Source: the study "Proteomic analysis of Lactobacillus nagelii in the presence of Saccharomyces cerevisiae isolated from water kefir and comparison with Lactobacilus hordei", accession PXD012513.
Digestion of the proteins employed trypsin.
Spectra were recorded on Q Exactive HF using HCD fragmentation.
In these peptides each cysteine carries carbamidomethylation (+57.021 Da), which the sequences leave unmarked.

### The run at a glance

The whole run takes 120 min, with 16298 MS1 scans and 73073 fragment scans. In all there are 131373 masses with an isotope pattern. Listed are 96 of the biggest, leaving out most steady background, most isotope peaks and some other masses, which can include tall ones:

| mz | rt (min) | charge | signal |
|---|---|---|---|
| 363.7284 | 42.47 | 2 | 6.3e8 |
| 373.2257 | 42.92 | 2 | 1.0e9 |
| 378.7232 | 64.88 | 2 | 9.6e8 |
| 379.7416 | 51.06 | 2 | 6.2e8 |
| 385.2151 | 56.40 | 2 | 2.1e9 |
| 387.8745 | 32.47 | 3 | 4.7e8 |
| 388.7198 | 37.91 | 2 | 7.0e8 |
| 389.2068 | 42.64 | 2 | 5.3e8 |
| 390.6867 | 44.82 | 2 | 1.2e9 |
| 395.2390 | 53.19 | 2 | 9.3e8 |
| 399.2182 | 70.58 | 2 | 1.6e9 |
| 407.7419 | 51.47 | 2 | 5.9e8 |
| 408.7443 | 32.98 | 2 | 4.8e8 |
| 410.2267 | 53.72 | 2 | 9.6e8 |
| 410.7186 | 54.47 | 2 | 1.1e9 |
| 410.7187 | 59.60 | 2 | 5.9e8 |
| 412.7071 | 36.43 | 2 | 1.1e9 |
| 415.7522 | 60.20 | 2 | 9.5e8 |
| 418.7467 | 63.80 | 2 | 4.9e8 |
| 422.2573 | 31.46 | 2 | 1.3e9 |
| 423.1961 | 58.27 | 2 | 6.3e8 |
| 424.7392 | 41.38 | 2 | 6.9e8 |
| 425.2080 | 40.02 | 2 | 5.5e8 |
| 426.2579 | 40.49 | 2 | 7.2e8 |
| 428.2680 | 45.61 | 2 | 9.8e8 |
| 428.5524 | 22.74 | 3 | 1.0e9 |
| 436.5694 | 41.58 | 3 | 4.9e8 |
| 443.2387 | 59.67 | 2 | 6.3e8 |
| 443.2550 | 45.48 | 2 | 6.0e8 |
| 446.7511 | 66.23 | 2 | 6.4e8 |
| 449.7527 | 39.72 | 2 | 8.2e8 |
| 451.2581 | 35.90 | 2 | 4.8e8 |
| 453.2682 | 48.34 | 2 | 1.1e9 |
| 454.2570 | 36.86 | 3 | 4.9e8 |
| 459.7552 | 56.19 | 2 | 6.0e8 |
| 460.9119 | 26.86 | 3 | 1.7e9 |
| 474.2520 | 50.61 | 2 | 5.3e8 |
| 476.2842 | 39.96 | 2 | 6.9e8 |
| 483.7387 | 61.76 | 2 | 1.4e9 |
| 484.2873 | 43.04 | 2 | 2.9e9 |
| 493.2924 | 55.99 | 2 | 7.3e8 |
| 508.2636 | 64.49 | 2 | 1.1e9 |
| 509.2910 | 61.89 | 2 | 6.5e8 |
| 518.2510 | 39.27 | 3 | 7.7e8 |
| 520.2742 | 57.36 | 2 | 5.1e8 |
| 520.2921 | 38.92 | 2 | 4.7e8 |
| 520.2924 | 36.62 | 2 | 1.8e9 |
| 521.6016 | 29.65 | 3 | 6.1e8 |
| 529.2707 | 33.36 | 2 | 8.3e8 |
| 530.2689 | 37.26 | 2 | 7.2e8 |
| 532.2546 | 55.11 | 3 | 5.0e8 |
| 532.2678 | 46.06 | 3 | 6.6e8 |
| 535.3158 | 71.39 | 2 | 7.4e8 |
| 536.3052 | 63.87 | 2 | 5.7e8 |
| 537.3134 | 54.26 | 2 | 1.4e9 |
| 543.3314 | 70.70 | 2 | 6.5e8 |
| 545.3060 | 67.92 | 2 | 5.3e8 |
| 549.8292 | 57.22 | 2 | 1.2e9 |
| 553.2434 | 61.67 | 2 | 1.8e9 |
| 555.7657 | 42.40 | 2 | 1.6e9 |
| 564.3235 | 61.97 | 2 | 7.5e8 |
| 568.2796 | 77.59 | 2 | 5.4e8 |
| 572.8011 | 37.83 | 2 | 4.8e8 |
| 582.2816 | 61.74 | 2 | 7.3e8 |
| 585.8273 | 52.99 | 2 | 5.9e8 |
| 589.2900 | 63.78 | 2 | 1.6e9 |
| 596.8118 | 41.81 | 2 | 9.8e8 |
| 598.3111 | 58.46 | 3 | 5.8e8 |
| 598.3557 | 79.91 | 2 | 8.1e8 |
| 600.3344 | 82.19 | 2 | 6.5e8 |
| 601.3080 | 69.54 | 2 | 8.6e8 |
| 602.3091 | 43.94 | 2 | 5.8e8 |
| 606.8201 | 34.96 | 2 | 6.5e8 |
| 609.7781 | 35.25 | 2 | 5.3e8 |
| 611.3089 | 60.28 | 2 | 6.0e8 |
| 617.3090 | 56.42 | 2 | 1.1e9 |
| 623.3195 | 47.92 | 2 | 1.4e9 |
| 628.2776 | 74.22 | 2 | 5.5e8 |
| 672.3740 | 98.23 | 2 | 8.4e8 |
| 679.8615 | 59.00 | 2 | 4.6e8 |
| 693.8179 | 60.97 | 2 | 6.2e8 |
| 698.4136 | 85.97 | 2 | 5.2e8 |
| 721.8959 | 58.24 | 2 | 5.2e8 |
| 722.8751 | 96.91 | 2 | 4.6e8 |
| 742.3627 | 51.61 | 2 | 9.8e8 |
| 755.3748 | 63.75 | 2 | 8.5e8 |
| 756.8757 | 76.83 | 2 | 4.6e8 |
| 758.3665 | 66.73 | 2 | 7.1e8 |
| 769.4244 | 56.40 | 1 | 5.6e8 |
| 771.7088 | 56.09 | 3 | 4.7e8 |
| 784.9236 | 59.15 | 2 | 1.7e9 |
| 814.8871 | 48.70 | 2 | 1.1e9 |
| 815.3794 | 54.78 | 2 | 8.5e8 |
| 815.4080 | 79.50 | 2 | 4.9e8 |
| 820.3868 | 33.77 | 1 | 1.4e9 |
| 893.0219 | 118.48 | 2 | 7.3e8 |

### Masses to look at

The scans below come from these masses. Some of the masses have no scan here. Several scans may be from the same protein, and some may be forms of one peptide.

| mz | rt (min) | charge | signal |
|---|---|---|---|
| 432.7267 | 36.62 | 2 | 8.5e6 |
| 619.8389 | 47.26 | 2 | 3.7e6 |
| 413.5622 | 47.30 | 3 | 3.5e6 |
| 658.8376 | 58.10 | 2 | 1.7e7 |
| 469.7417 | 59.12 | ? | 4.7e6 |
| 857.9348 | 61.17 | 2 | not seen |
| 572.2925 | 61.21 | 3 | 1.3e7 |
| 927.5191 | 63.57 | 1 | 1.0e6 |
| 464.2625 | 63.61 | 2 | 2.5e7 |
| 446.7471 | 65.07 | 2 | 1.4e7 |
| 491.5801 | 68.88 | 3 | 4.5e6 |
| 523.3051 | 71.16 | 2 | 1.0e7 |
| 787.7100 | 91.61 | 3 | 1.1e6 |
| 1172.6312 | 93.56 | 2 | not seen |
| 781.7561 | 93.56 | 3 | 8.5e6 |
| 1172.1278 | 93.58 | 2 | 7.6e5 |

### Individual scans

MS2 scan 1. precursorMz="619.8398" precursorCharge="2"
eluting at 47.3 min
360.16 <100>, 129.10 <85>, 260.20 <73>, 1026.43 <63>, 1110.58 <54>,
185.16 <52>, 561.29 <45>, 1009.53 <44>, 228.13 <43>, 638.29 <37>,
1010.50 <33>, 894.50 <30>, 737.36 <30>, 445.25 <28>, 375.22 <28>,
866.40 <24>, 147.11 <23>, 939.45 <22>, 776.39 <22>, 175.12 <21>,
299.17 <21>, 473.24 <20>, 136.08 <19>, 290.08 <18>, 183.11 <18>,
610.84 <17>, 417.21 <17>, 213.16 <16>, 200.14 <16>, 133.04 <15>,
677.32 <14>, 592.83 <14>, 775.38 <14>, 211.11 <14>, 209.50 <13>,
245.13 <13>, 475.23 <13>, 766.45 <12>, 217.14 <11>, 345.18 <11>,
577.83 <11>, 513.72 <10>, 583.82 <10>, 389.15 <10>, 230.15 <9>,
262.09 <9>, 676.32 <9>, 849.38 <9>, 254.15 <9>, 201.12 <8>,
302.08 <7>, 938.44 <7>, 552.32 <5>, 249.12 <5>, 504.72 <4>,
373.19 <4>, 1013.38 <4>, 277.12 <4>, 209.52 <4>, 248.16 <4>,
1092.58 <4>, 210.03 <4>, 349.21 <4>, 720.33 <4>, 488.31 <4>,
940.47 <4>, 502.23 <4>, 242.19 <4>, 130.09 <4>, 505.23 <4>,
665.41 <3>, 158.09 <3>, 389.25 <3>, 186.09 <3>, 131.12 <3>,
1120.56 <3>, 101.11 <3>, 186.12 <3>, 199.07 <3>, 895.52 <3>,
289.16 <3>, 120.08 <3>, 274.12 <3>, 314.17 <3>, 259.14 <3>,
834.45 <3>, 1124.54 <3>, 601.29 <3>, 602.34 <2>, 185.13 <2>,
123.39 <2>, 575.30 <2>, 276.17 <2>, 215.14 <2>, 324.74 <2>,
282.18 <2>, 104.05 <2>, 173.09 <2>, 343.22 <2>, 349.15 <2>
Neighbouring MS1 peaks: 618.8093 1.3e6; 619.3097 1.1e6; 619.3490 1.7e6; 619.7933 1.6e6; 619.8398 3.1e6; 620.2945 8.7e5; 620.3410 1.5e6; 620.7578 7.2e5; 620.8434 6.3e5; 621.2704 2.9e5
Annotated peaks:
ion	m/z
a1	101.11
imm(Y)	136.08
y1-NH3	158.09
y1	175.12
b2	230.15
y2-NH3	259.14
y2	276.17
b3	345.18
y3	389.25
b5	473.24
y4	552.32
parent-H2O++	610.84
y5	665.41
y6	766.45
y8	894.50
y9	1009.53
y10-H2O	1092.58
y10	1110.58
Candidate: KTDGATLYITR
How sure: confident
Competing matches: none
Protein: Arginine--tRNA ligase (argS, A0A3S6QN44, Liquorilactobacillus hordei)
Apparently also in the isolation window: VICEVYNADR, 2+, precursor 619.79. Ions: b2 213.16, b3 373.19, y4 475.23, b4 502.23, y5 638.29, y6 737.36, y7 866.40, y8 1026.43

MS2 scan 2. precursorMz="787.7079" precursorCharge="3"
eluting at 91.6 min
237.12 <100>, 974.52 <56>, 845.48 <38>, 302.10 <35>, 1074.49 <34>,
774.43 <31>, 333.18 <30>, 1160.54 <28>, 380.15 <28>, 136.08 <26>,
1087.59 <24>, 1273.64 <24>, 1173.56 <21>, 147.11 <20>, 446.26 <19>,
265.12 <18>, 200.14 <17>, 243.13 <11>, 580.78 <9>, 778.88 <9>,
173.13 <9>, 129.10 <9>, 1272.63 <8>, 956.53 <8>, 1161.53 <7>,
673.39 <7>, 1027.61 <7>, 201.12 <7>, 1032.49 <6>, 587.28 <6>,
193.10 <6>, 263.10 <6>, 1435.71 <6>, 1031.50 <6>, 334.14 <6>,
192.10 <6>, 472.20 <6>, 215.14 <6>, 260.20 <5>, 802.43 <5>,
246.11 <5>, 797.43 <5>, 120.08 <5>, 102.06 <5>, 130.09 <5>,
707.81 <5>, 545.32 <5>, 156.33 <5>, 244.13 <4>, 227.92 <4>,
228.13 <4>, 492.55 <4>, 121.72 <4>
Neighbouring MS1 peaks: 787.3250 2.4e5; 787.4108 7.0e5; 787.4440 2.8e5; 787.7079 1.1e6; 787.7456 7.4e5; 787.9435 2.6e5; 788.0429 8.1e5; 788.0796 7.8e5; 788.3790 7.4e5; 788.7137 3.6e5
Annotated peaks:
ion	m/z
imm(E)	102.06
imm(F)	120.08
y1-H2O	129.10
y1-NH3	130.09
imm(Y)	136.08
y1	147.11
a2	237.12
b2	265.12
int(DFA)	334.14
b3	380.15
y10++	587.28
y9	1074.49
y10	1173.56
y11	1272.63
y12	1435.71
Candidate: TYDFAQSLYVVGNEQTNHFK
How sure: probable
Competing matches: none
Protein: Arginine--tRNA ligase (argS, A0A3S6QN44, Liquorilactobacillus hordei)
Apparently also in the isolation window: ISTDKGTVNDEIIEATQVIGEK, 3+, precursor 787.41. Ions: b2 201.12, y3 333.18, y4 446.26, y6 673.39, y7 774.43, b8 802.43, y8 845.48, y9 974.52, b10 1031.50, y10 1087.59, b11 1160.54

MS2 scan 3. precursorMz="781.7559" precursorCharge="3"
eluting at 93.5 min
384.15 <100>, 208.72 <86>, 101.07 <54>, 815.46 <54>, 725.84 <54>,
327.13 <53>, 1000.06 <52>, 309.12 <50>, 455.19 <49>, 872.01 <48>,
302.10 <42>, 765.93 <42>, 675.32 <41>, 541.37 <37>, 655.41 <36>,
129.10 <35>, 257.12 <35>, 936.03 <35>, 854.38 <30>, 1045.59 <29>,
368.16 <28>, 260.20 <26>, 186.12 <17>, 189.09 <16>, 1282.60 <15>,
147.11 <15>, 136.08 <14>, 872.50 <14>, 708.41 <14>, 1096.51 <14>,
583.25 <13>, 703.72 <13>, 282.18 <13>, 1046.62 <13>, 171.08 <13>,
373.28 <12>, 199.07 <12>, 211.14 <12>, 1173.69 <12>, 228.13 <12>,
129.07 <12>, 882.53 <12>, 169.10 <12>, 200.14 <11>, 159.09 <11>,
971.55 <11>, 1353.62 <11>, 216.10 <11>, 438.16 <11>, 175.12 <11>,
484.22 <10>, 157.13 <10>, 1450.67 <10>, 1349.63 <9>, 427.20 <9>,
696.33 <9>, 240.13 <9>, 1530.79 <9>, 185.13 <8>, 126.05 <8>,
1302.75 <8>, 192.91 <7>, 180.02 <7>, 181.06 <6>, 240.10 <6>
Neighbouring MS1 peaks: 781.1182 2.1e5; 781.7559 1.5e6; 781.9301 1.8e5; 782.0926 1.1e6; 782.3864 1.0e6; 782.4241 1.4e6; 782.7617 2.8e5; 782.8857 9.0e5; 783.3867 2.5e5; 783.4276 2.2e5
Annotated peaks:
ion	m/z
imm(Q)	101.07
int(GA)	129.07
y1-H2O	129.10
imm(Y)	136.08
y1	147.11
int(AL-CO)	157.13
int(PA)	169.10
int(AL)	185.13
a2	189.09
b2-H2O	199.07
int(NL-CO)	200.14
int(SQ)	216.10
int(NL)	228.13
int(QGA)	257.12
y2	260.20
b3-H2O	327.13
y3	373.28
b4-H2O	384.15
b5-H2O	455.19
y5	541.37
b6-H2O	583.25
y6	655.41
b7-H2O	696.33
y12++	708.41
y13++	765.93
y14++	815.46
y15++	872.01
y8	882.53
y16++	936.03
y17++	971.55
y18++	1000.06
y9	1045.59
y10	1173.69
y11	1302.75
Candidate: ESQGAQIVDLEKYNLNPALIK
How sure: confident
Competing matches: none
Protein: Arginine--tRNA ligase (argS, A0A3S6QN44, Liquorilactobacillus hordei)
Apparently also in the isolation window: IPAWELYQDICR, 2+, precursor 782.38. Ions: y1 175.12, b2 211.14, b3 282.18, y6 854.38, y8 1096.51, y10 1353.62, y11 1450.67

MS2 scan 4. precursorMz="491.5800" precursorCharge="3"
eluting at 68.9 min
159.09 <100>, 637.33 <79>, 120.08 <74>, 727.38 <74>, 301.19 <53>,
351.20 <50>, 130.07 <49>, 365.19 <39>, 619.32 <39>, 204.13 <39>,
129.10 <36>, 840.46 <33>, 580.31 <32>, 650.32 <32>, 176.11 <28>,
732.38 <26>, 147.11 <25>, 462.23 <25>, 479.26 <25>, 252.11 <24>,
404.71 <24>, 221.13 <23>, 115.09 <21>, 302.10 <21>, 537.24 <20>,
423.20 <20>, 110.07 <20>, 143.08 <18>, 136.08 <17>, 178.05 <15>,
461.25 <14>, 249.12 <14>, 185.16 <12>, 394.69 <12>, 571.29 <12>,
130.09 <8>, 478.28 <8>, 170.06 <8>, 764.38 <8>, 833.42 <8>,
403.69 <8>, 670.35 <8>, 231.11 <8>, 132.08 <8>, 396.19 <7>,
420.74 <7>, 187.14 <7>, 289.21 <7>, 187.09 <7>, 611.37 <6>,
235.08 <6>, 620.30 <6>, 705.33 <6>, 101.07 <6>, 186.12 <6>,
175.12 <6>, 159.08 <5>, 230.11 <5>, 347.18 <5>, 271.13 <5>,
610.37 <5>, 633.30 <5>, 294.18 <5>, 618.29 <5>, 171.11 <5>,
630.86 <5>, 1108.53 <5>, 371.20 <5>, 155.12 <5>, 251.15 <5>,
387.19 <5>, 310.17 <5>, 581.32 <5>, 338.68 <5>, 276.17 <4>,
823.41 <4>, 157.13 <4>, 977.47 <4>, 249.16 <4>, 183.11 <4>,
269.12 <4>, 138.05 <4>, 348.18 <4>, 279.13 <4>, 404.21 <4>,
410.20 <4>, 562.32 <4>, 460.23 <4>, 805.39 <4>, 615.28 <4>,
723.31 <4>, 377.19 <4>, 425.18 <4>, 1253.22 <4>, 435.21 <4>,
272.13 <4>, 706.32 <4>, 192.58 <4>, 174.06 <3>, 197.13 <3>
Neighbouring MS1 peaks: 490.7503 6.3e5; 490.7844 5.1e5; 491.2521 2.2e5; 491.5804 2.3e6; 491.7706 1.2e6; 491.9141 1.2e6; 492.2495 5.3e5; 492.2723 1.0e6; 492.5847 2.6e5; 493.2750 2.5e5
Annotated peaks:
ion	m/z
imm(Q)	101.07
imm(H)	110.07
imm(F)	120.08
y1-H2O	129.10
y1-NH3	130.09
y1	147.11
int(GT)	159.08
imm(W)	159.09
int(LG)	171.11
y3++	176.11
y2-H2O	186.12
y2	204.13
int(TQ)	230.11
int(HL)	251.15
int(NH)	252.11
y6-H2O++	310.17
b3-H2O	347.18
y3	351.20
b3	365.19
y7-NH3++	403.69
int(HLGD)	423.20
b4-NH3	461.25
y4-NH3	462.23
b4	478.28
y4	479.26
y5	580.31
y6-H2O	619.32
y6-NH3	620.30
b6-NH3	633.30
y6	637.33
b6	650.32
y7-H2O	805.39
y7	823.41
y10	1108.53
Candidate: INHLGDWGTQFGK
How sure: confident
Competing matches: none
Protein: Arginine--tRNA ligase (argS, A0A3S6QN44, Liquorilactobacillus hordei)

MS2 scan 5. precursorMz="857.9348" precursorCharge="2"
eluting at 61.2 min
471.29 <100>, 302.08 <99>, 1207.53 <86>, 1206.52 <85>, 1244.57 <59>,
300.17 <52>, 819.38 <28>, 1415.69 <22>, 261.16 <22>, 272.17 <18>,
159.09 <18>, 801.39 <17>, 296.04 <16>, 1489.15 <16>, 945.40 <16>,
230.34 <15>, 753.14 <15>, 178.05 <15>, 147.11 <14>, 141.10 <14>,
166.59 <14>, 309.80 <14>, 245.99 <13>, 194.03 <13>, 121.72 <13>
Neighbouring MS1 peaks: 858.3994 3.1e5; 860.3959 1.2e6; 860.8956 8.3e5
Annotated peaks:
ion	m/z
y1	147.11
imm(W)	159.09
y2	261.16
a2	272.17
b2	300.17
y4	471.29
y14++	801.39
b11	1244.57
y13	1415.69
Candidate: LWGSEEEVKADPINK
How sure: probable
Competing matches: none
Protein: Arginine--tRNA ligase (argS, A0A3S6QN44, Liquorilactobacillus hordei)

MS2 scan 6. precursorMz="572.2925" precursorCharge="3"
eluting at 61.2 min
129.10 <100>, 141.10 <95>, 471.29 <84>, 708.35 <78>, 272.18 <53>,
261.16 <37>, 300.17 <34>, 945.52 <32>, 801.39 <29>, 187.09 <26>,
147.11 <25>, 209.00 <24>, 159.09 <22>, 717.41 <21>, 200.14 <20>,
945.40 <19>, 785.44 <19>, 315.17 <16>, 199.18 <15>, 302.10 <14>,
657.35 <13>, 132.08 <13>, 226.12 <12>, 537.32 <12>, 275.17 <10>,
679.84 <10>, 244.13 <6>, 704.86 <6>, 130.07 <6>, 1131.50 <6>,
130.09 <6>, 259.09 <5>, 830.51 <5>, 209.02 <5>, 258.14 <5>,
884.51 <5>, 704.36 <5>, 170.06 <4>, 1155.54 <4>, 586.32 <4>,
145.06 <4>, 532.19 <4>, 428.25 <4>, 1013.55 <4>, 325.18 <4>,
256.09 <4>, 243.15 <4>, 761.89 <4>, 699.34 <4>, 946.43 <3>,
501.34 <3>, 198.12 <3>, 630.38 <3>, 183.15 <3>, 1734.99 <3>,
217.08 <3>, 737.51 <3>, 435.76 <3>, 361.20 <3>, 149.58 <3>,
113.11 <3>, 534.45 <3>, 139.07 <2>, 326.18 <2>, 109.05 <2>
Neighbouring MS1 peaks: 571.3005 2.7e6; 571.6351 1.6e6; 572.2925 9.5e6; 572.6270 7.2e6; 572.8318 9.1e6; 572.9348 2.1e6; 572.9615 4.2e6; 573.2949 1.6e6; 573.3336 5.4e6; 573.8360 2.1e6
The same neutral mass as scan 5, in a different charge state and at about the same time. Shared peaks include scan 5's b2, y1, y2, y4 and y14++.
Annotated peaks:
ion	m/z
y1-H2O	129.10
y1-NH3	130.09
int(GS)	145.06
y1	147.11
imm(W)	159.09
int(KA)	200.14
int(SE)	217.08
y2-H2O	243.15
y2-NH3	244.13
int(EE)	259.09
y2	261.16
a2	272.18
b2	300.17
int(KAD)	315.17
int(PIN)	325.18
int(EVKA)	428.25
y4	471.29
y5	586.32
y6	657.35
y12++	679.84
y13-H2O++	699.34
y13++	708.35
y7	785.44
y14++	801.39
y8	884.51
y9	1013.55
Candidate: LWGSEEEVKADPINK
How sure: confident
Competing matches: none
Protein: Arginine--tRNA ligase (argS, A0A3S6QN44, Liquorilactobacillus hordei)

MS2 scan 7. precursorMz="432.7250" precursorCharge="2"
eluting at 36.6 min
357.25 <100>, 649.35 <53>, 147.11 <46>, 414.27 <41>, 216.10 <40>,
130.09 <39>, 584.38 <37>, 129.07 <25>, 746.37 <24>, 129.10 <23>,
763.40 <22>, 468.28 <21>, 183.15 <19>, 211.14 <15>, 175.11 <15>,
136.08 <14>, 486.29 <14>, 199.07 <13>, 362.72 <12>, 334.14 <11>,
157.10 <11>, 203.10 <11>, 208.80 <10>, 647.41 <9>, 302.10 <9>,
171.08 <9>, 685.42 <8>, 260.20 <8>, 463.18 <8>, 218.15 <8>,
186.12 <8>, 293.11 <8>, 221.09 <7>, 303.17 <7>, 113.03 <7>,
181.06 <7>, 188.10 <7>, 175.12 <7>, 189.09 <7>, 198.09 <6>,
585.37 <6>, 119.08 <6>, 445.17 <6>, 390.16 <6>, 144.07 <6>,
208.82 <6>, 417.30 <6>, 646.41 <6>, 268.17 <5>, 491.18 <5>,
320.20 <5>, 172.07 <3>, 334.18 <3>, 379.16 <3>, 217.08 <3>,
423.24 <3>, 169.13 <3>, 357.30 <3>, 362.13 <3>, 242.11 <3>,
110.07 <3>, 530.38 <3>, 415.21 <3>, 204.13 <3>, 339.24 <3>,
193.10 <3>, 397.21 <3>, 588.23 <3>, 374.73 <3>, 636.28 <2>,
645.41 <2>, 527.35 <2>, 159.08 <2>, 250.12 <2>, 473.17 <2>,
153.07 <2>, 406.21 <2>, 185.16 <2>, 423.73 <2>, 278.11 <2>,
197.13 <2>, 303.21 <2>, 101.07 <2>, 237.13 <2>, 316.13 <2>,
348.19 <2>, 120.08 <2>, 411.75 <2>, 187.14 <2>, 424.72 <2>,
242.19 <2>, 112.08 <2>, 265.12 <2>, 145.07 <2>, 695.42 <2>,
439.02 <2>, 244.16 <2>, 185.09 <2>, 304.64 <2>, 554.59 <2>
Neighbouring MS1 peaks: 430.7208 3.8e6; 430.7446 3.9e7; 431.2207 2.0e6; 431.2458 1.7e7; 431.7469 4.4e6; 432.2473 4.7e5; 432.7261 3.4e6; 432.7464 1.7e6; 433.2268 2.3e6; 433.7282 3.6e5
Annotated peaks:
ion	m/z
y1-H2O	129.10
y1-NH3	130.09
imm(Y)	136.08
y1	147.11
int(PI-CO)	183.15
a2	188.10
b2-H2O	198.09
b2-NH3	199.07
int(PI)	211.14
b2	216.10
y2-H2O	242.19
int(NY-CO)	250.12
y2	260.20
int(NY)	278.11
int(YE)	293.11
y3-H2O	339.24
y3	357.25
b3-NH3	362.13
b3	379.16
int(YEP)	390.16
y4-H2O	468.28
y4	486.29
b4-NH3	491.18
b5-NH3	588.23
y5	649.35
y6-NH3	746.37
y6	763.40
Candidate: TNYEPIK
How sure: confident
Competing matches: none
Protein: Arginine--tRNA ligase (argS, A0A3S6QN44, Liquorilactobacillus hordei)

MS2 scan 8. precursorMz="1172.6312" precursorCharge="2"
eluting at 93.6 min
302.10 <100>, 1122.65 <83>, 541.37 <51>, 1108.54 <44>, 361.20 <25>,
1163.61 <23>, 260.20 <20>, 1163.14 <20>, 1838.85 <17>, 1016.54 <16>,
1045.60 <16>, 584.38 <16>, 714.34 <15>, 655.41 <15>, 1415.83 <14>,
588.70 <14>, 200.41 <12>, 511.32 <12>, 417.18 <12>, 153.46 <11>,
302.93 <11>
Annotated peaks:
ion	m/z
y2	260.20
y5	541.37
y6	655.41
b7	714.34
y9	1045.60
parent-H2O++	1163.14
parent-NH3++	1163.61
y12	1415.83
Candidate: ESQGAQIVDLEKYNLNPALIK with an M+1 precursor
How sure: probable
Competing matches: none
Protein: Arginine--tRNA ligase (argS, A0A3S6QN44, Liquorilactobacillus hordei)

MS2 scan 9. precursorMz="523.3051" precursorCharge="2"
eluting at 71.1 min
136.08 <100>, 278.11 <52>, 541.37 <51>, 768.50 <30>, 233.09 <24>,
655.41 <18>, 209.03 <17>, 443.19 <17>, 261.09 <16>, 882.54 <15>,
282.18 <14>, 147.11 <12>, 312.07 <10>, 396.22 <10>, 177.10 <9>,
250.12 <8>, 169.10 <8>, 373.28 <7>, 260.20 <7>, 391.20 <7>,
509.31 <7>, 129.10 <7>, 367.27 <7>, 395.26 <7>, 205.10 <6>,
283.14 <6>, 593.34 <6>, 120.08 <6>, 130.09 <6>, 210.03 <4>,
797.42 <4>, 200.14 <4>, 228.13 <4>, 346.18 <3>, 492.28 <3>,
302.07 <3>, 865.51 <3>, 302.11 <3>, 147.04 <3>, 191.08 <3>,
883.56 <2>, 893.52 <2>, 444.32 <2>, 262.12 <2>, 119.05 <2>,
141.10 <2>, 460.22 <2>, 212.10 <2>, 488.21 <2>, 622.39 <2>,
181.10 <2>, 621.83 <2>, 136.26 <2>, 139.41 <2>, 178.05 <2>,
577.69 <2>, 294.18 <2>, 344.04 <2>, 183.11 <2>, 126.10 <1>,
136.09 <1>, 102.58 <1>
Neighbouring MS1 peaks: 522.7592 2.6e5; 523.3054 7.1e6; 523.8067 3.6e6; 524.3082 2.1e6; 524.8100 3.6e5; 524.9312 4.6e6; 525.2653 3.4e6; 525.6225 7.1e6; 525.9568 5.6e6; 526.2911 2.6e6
Relative to scan 3, the neutral mass is about 1297.65 Da lighter. Recurring here: scan 3's y1, y2, y3, y5, y6 and y8.
Annotated peaks:
ion	m/z
y1-H2O	129.10
y1-NH3	130.09
imm(Y)	136.08
int(PA-CO)	141.10
y1	147.11
int(PA)	169.10
int(NL-CO)	200.14
int(NP)	212.10
int(NL)	228.13
a2	250.12
y2	260.20
b2-NH3	261.09
b2	278.11
int(PAL)	282.18
int(NPA)	283.14
y3	373.28
b3	391.20
int(PALI)	395.26
int(LNPA)	396.22
y4	444.32
b4-NH3	488.21
y5	541.37
y6	655.41
y7	768.50
y8-NH3	865.51
y8	882.54
Candidate: YNLNPALIK
How sure: confident
Competing matches: none
Protein: Arginine--tRNA ligase (argS, A0A3S6QN44, Liquorilactobacillus hordei)

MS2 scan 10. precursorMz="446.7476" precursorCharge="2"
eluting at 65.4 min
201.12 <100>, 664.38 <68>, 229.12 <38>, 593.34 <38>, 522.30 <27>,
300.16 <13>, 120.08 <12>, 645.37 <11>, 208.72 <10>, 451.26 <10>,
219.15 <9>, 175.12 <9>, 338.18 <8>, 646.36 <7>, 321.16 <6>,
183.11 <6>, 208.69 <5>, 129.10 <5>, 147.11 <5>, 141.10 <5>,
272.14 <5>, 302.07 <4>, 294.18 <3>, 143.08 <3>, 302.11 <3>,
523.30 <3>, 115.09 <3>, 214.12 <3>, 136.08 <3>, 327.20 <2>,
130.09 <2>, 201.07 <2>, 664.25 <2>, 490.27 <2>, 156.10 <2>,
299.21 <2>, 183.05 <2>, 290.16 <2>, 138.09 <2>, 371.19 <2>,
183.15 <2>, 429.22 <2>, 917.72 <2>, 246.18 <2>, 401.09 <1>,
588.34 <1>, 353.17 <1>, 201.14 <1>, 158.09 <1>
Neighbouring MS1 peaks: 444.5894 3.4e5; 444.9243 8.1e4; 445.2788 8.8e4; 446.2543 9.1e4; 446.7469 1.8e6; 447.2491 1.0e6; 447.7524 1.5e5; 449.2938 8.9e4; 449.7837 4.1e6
Annotated peaks:
ion	m/z
int(AA-CO)	115.09
imm(Y)	136.08
int(AA)	143.08
y1-NH3	158.09
y1	175.12
a2	201.12
int(AAA)	214.12
b2	229.12
y2-NH3	321.16
int(LAAA)	327.20
y2	338.18
b4	371.19
y3	451.26
y4	522.30
y5	593.34
y6	664.38
Candidate: DLAAAIYR
How sure: likely
Competing matches: DLAAALYR (unlikely)
Protein: Arginine--tRNA ligase (argS, A0A3S6QN44, Liquorilactobacillus hordei)

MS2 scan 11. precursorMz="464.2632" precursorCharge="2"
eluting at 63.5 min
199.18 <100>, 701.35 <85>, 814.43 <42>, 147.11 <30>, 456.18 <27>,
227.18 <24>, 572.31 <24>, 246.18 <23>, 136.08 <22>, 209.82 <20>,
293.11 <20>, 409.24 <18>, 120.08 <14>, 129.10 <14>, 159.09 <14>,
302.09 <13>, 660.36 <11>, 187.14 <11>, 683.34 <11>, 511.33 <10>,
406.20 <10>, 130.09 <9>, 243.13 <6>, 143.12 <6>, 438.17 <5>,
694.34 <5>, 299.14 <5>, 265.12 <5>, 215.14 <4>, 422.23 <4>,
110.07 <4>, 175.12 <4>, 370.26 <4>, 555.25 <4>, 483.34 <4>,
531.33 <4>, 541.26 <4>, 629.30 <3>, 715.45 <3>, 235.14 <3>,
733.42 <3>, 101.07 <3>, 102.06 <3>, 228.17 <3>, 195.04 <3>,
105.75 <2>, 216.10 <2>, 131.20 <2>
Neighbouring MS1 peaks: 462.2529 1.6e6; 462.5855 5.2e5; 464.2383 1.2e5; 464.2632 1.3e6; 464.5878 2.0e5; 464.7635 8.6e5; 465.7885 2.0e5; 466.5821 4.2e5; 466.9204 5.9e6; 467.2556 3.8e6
Annotated peaks:
ion	m/z
imm(E)	102.06
y1-H2O	129.10
y1-NH3	130.09
imm(Y)	136.08
y1	147.11
a2	199.18
int(LE-CO)	215.14
b2	227.18
int(LE)	243.13
y2	246.18
int(EY-CO)	265.12
int(EY)	293.11
int(LEY)	406.20
y3	409.24
int(EYY-H2O)	438.17
int(EYY)	456.18
y4	572.31
y5-H2O	683.34
y5	701.35
y6	814.43
Candidate: LLEYYVK
How sure: confident
Competing matches: none
Protein: Arginine--tRNA ligase (argS, A0A3S6QN44, Liquorilactobacillus hordei)

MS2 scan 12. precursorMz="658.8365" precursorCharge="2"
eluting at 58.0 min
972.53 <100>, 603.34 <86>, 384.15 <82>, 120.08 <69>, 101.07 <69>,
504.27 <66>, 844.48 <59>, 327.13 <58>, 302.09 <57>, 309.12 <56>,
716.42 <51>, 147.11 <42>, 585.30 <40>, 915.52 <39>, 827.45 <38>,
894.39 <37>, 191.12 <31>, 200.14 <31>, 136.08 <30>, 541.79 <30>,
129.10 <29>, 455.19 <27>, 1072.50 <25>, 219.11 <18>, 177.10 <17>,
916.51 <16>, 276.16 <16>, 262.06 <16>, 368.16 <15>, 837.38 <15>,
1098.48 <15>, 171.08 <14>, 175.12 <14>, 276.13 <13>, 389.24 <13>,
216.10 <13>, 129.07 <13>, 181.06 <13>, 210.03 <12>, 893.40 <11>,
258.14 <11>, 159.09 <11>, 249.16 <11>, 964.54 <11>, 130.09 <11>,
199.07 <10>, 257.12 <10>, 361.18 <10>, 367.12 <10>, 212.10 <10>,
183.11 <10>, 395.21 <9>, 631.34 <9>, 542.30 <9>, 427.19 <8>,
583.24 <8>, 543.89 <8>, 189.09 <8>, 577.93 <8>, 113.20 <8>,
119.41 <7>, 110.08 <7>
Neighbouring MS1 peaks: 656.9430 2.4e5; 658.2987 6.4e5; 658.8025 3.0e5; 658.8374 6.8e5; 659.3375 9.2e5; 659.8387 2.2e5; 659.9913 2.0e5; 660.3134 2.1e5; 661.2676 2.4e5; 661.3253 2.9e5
Annotated peaks:
ion	m/z
imm(Q)	101.07
int(GA)	129.07
y1-H2O	129.10
y1-NH3	130.09
y1	147.11
a2	189.09
b2-H2O	199.07
int(SQ)	216.10
int(QGA)	257.12
y2-H2O	258.14
y2	276.16
b3-H2O	327.13
b4-H2O	384.15
y3	389.24
b5-H2O	455.19
y4	504.27
y10-H2O++	541.79
b6-H2O	583.24
y5	603.34
y6	716.42
y7-NH3	827.45
y7	844.48
y8	915.52
y9	972.53
Candidate: ESQGAQIVDLEK
How sure: confident
Competing matches: none
Protein: Arginine--tRNA ligase (argS, A0A3S6QN44, Liquorilactobacillus hordei)

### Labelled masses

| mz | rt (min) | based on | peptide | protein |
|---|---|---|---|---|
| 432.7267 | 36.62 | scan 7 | TNYEPIK | argS |
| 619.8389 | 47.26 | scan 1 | KTDGATLYITR | argS |
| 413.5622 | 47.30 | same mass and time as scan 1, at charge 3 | KTDGATLYITR | argS |
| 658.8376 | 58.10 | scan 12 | ESQGAQIVDLEK | argS |
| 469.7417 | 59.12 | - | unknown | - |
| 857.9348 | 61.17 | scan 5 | LWGSEEEVKADPINK | argS |
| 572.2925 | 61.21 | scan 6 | LWGSEEEVKADPINK | argS |
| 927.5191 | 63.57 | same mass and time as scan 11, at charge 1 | LLEYYVK | argS |
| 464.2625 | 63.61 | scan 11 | LLEYYVK | argS |
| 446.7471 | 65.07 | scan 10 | DLAAAIYR (I or L uncertain) | argS |
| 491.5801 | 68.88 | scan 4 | INHLGDWGTQFGK | argS |
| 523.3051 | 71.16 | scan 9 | YNLNPALIK | argS |
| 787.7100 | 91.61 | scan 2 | TYDFAQSLYVVGNEQTNHFK | argS |
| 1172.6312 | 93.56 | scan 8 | ESQGAQIVDLEKYNLNPALIK with an M+1 precursor | argS |
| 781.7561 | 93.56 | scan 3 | ESQGAQIVDLEKYNLNPALIK | argS |
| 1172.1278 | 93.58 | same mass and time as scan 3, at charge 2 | ESQGAQIVDLEKYNLNPALIK | argS |

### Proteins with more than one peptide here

- Scans 1, 2, 3, 4, 5, 6, 7, 8, 9, 10, 11 and 12: 10 peptides of Arginine--tRNA ligase (argS, A0A3S6QN44, Liquorilactobacillus hordei). These scans cover residues 149-168, 175-196, 279-318 and 321-340 of its 564 residues.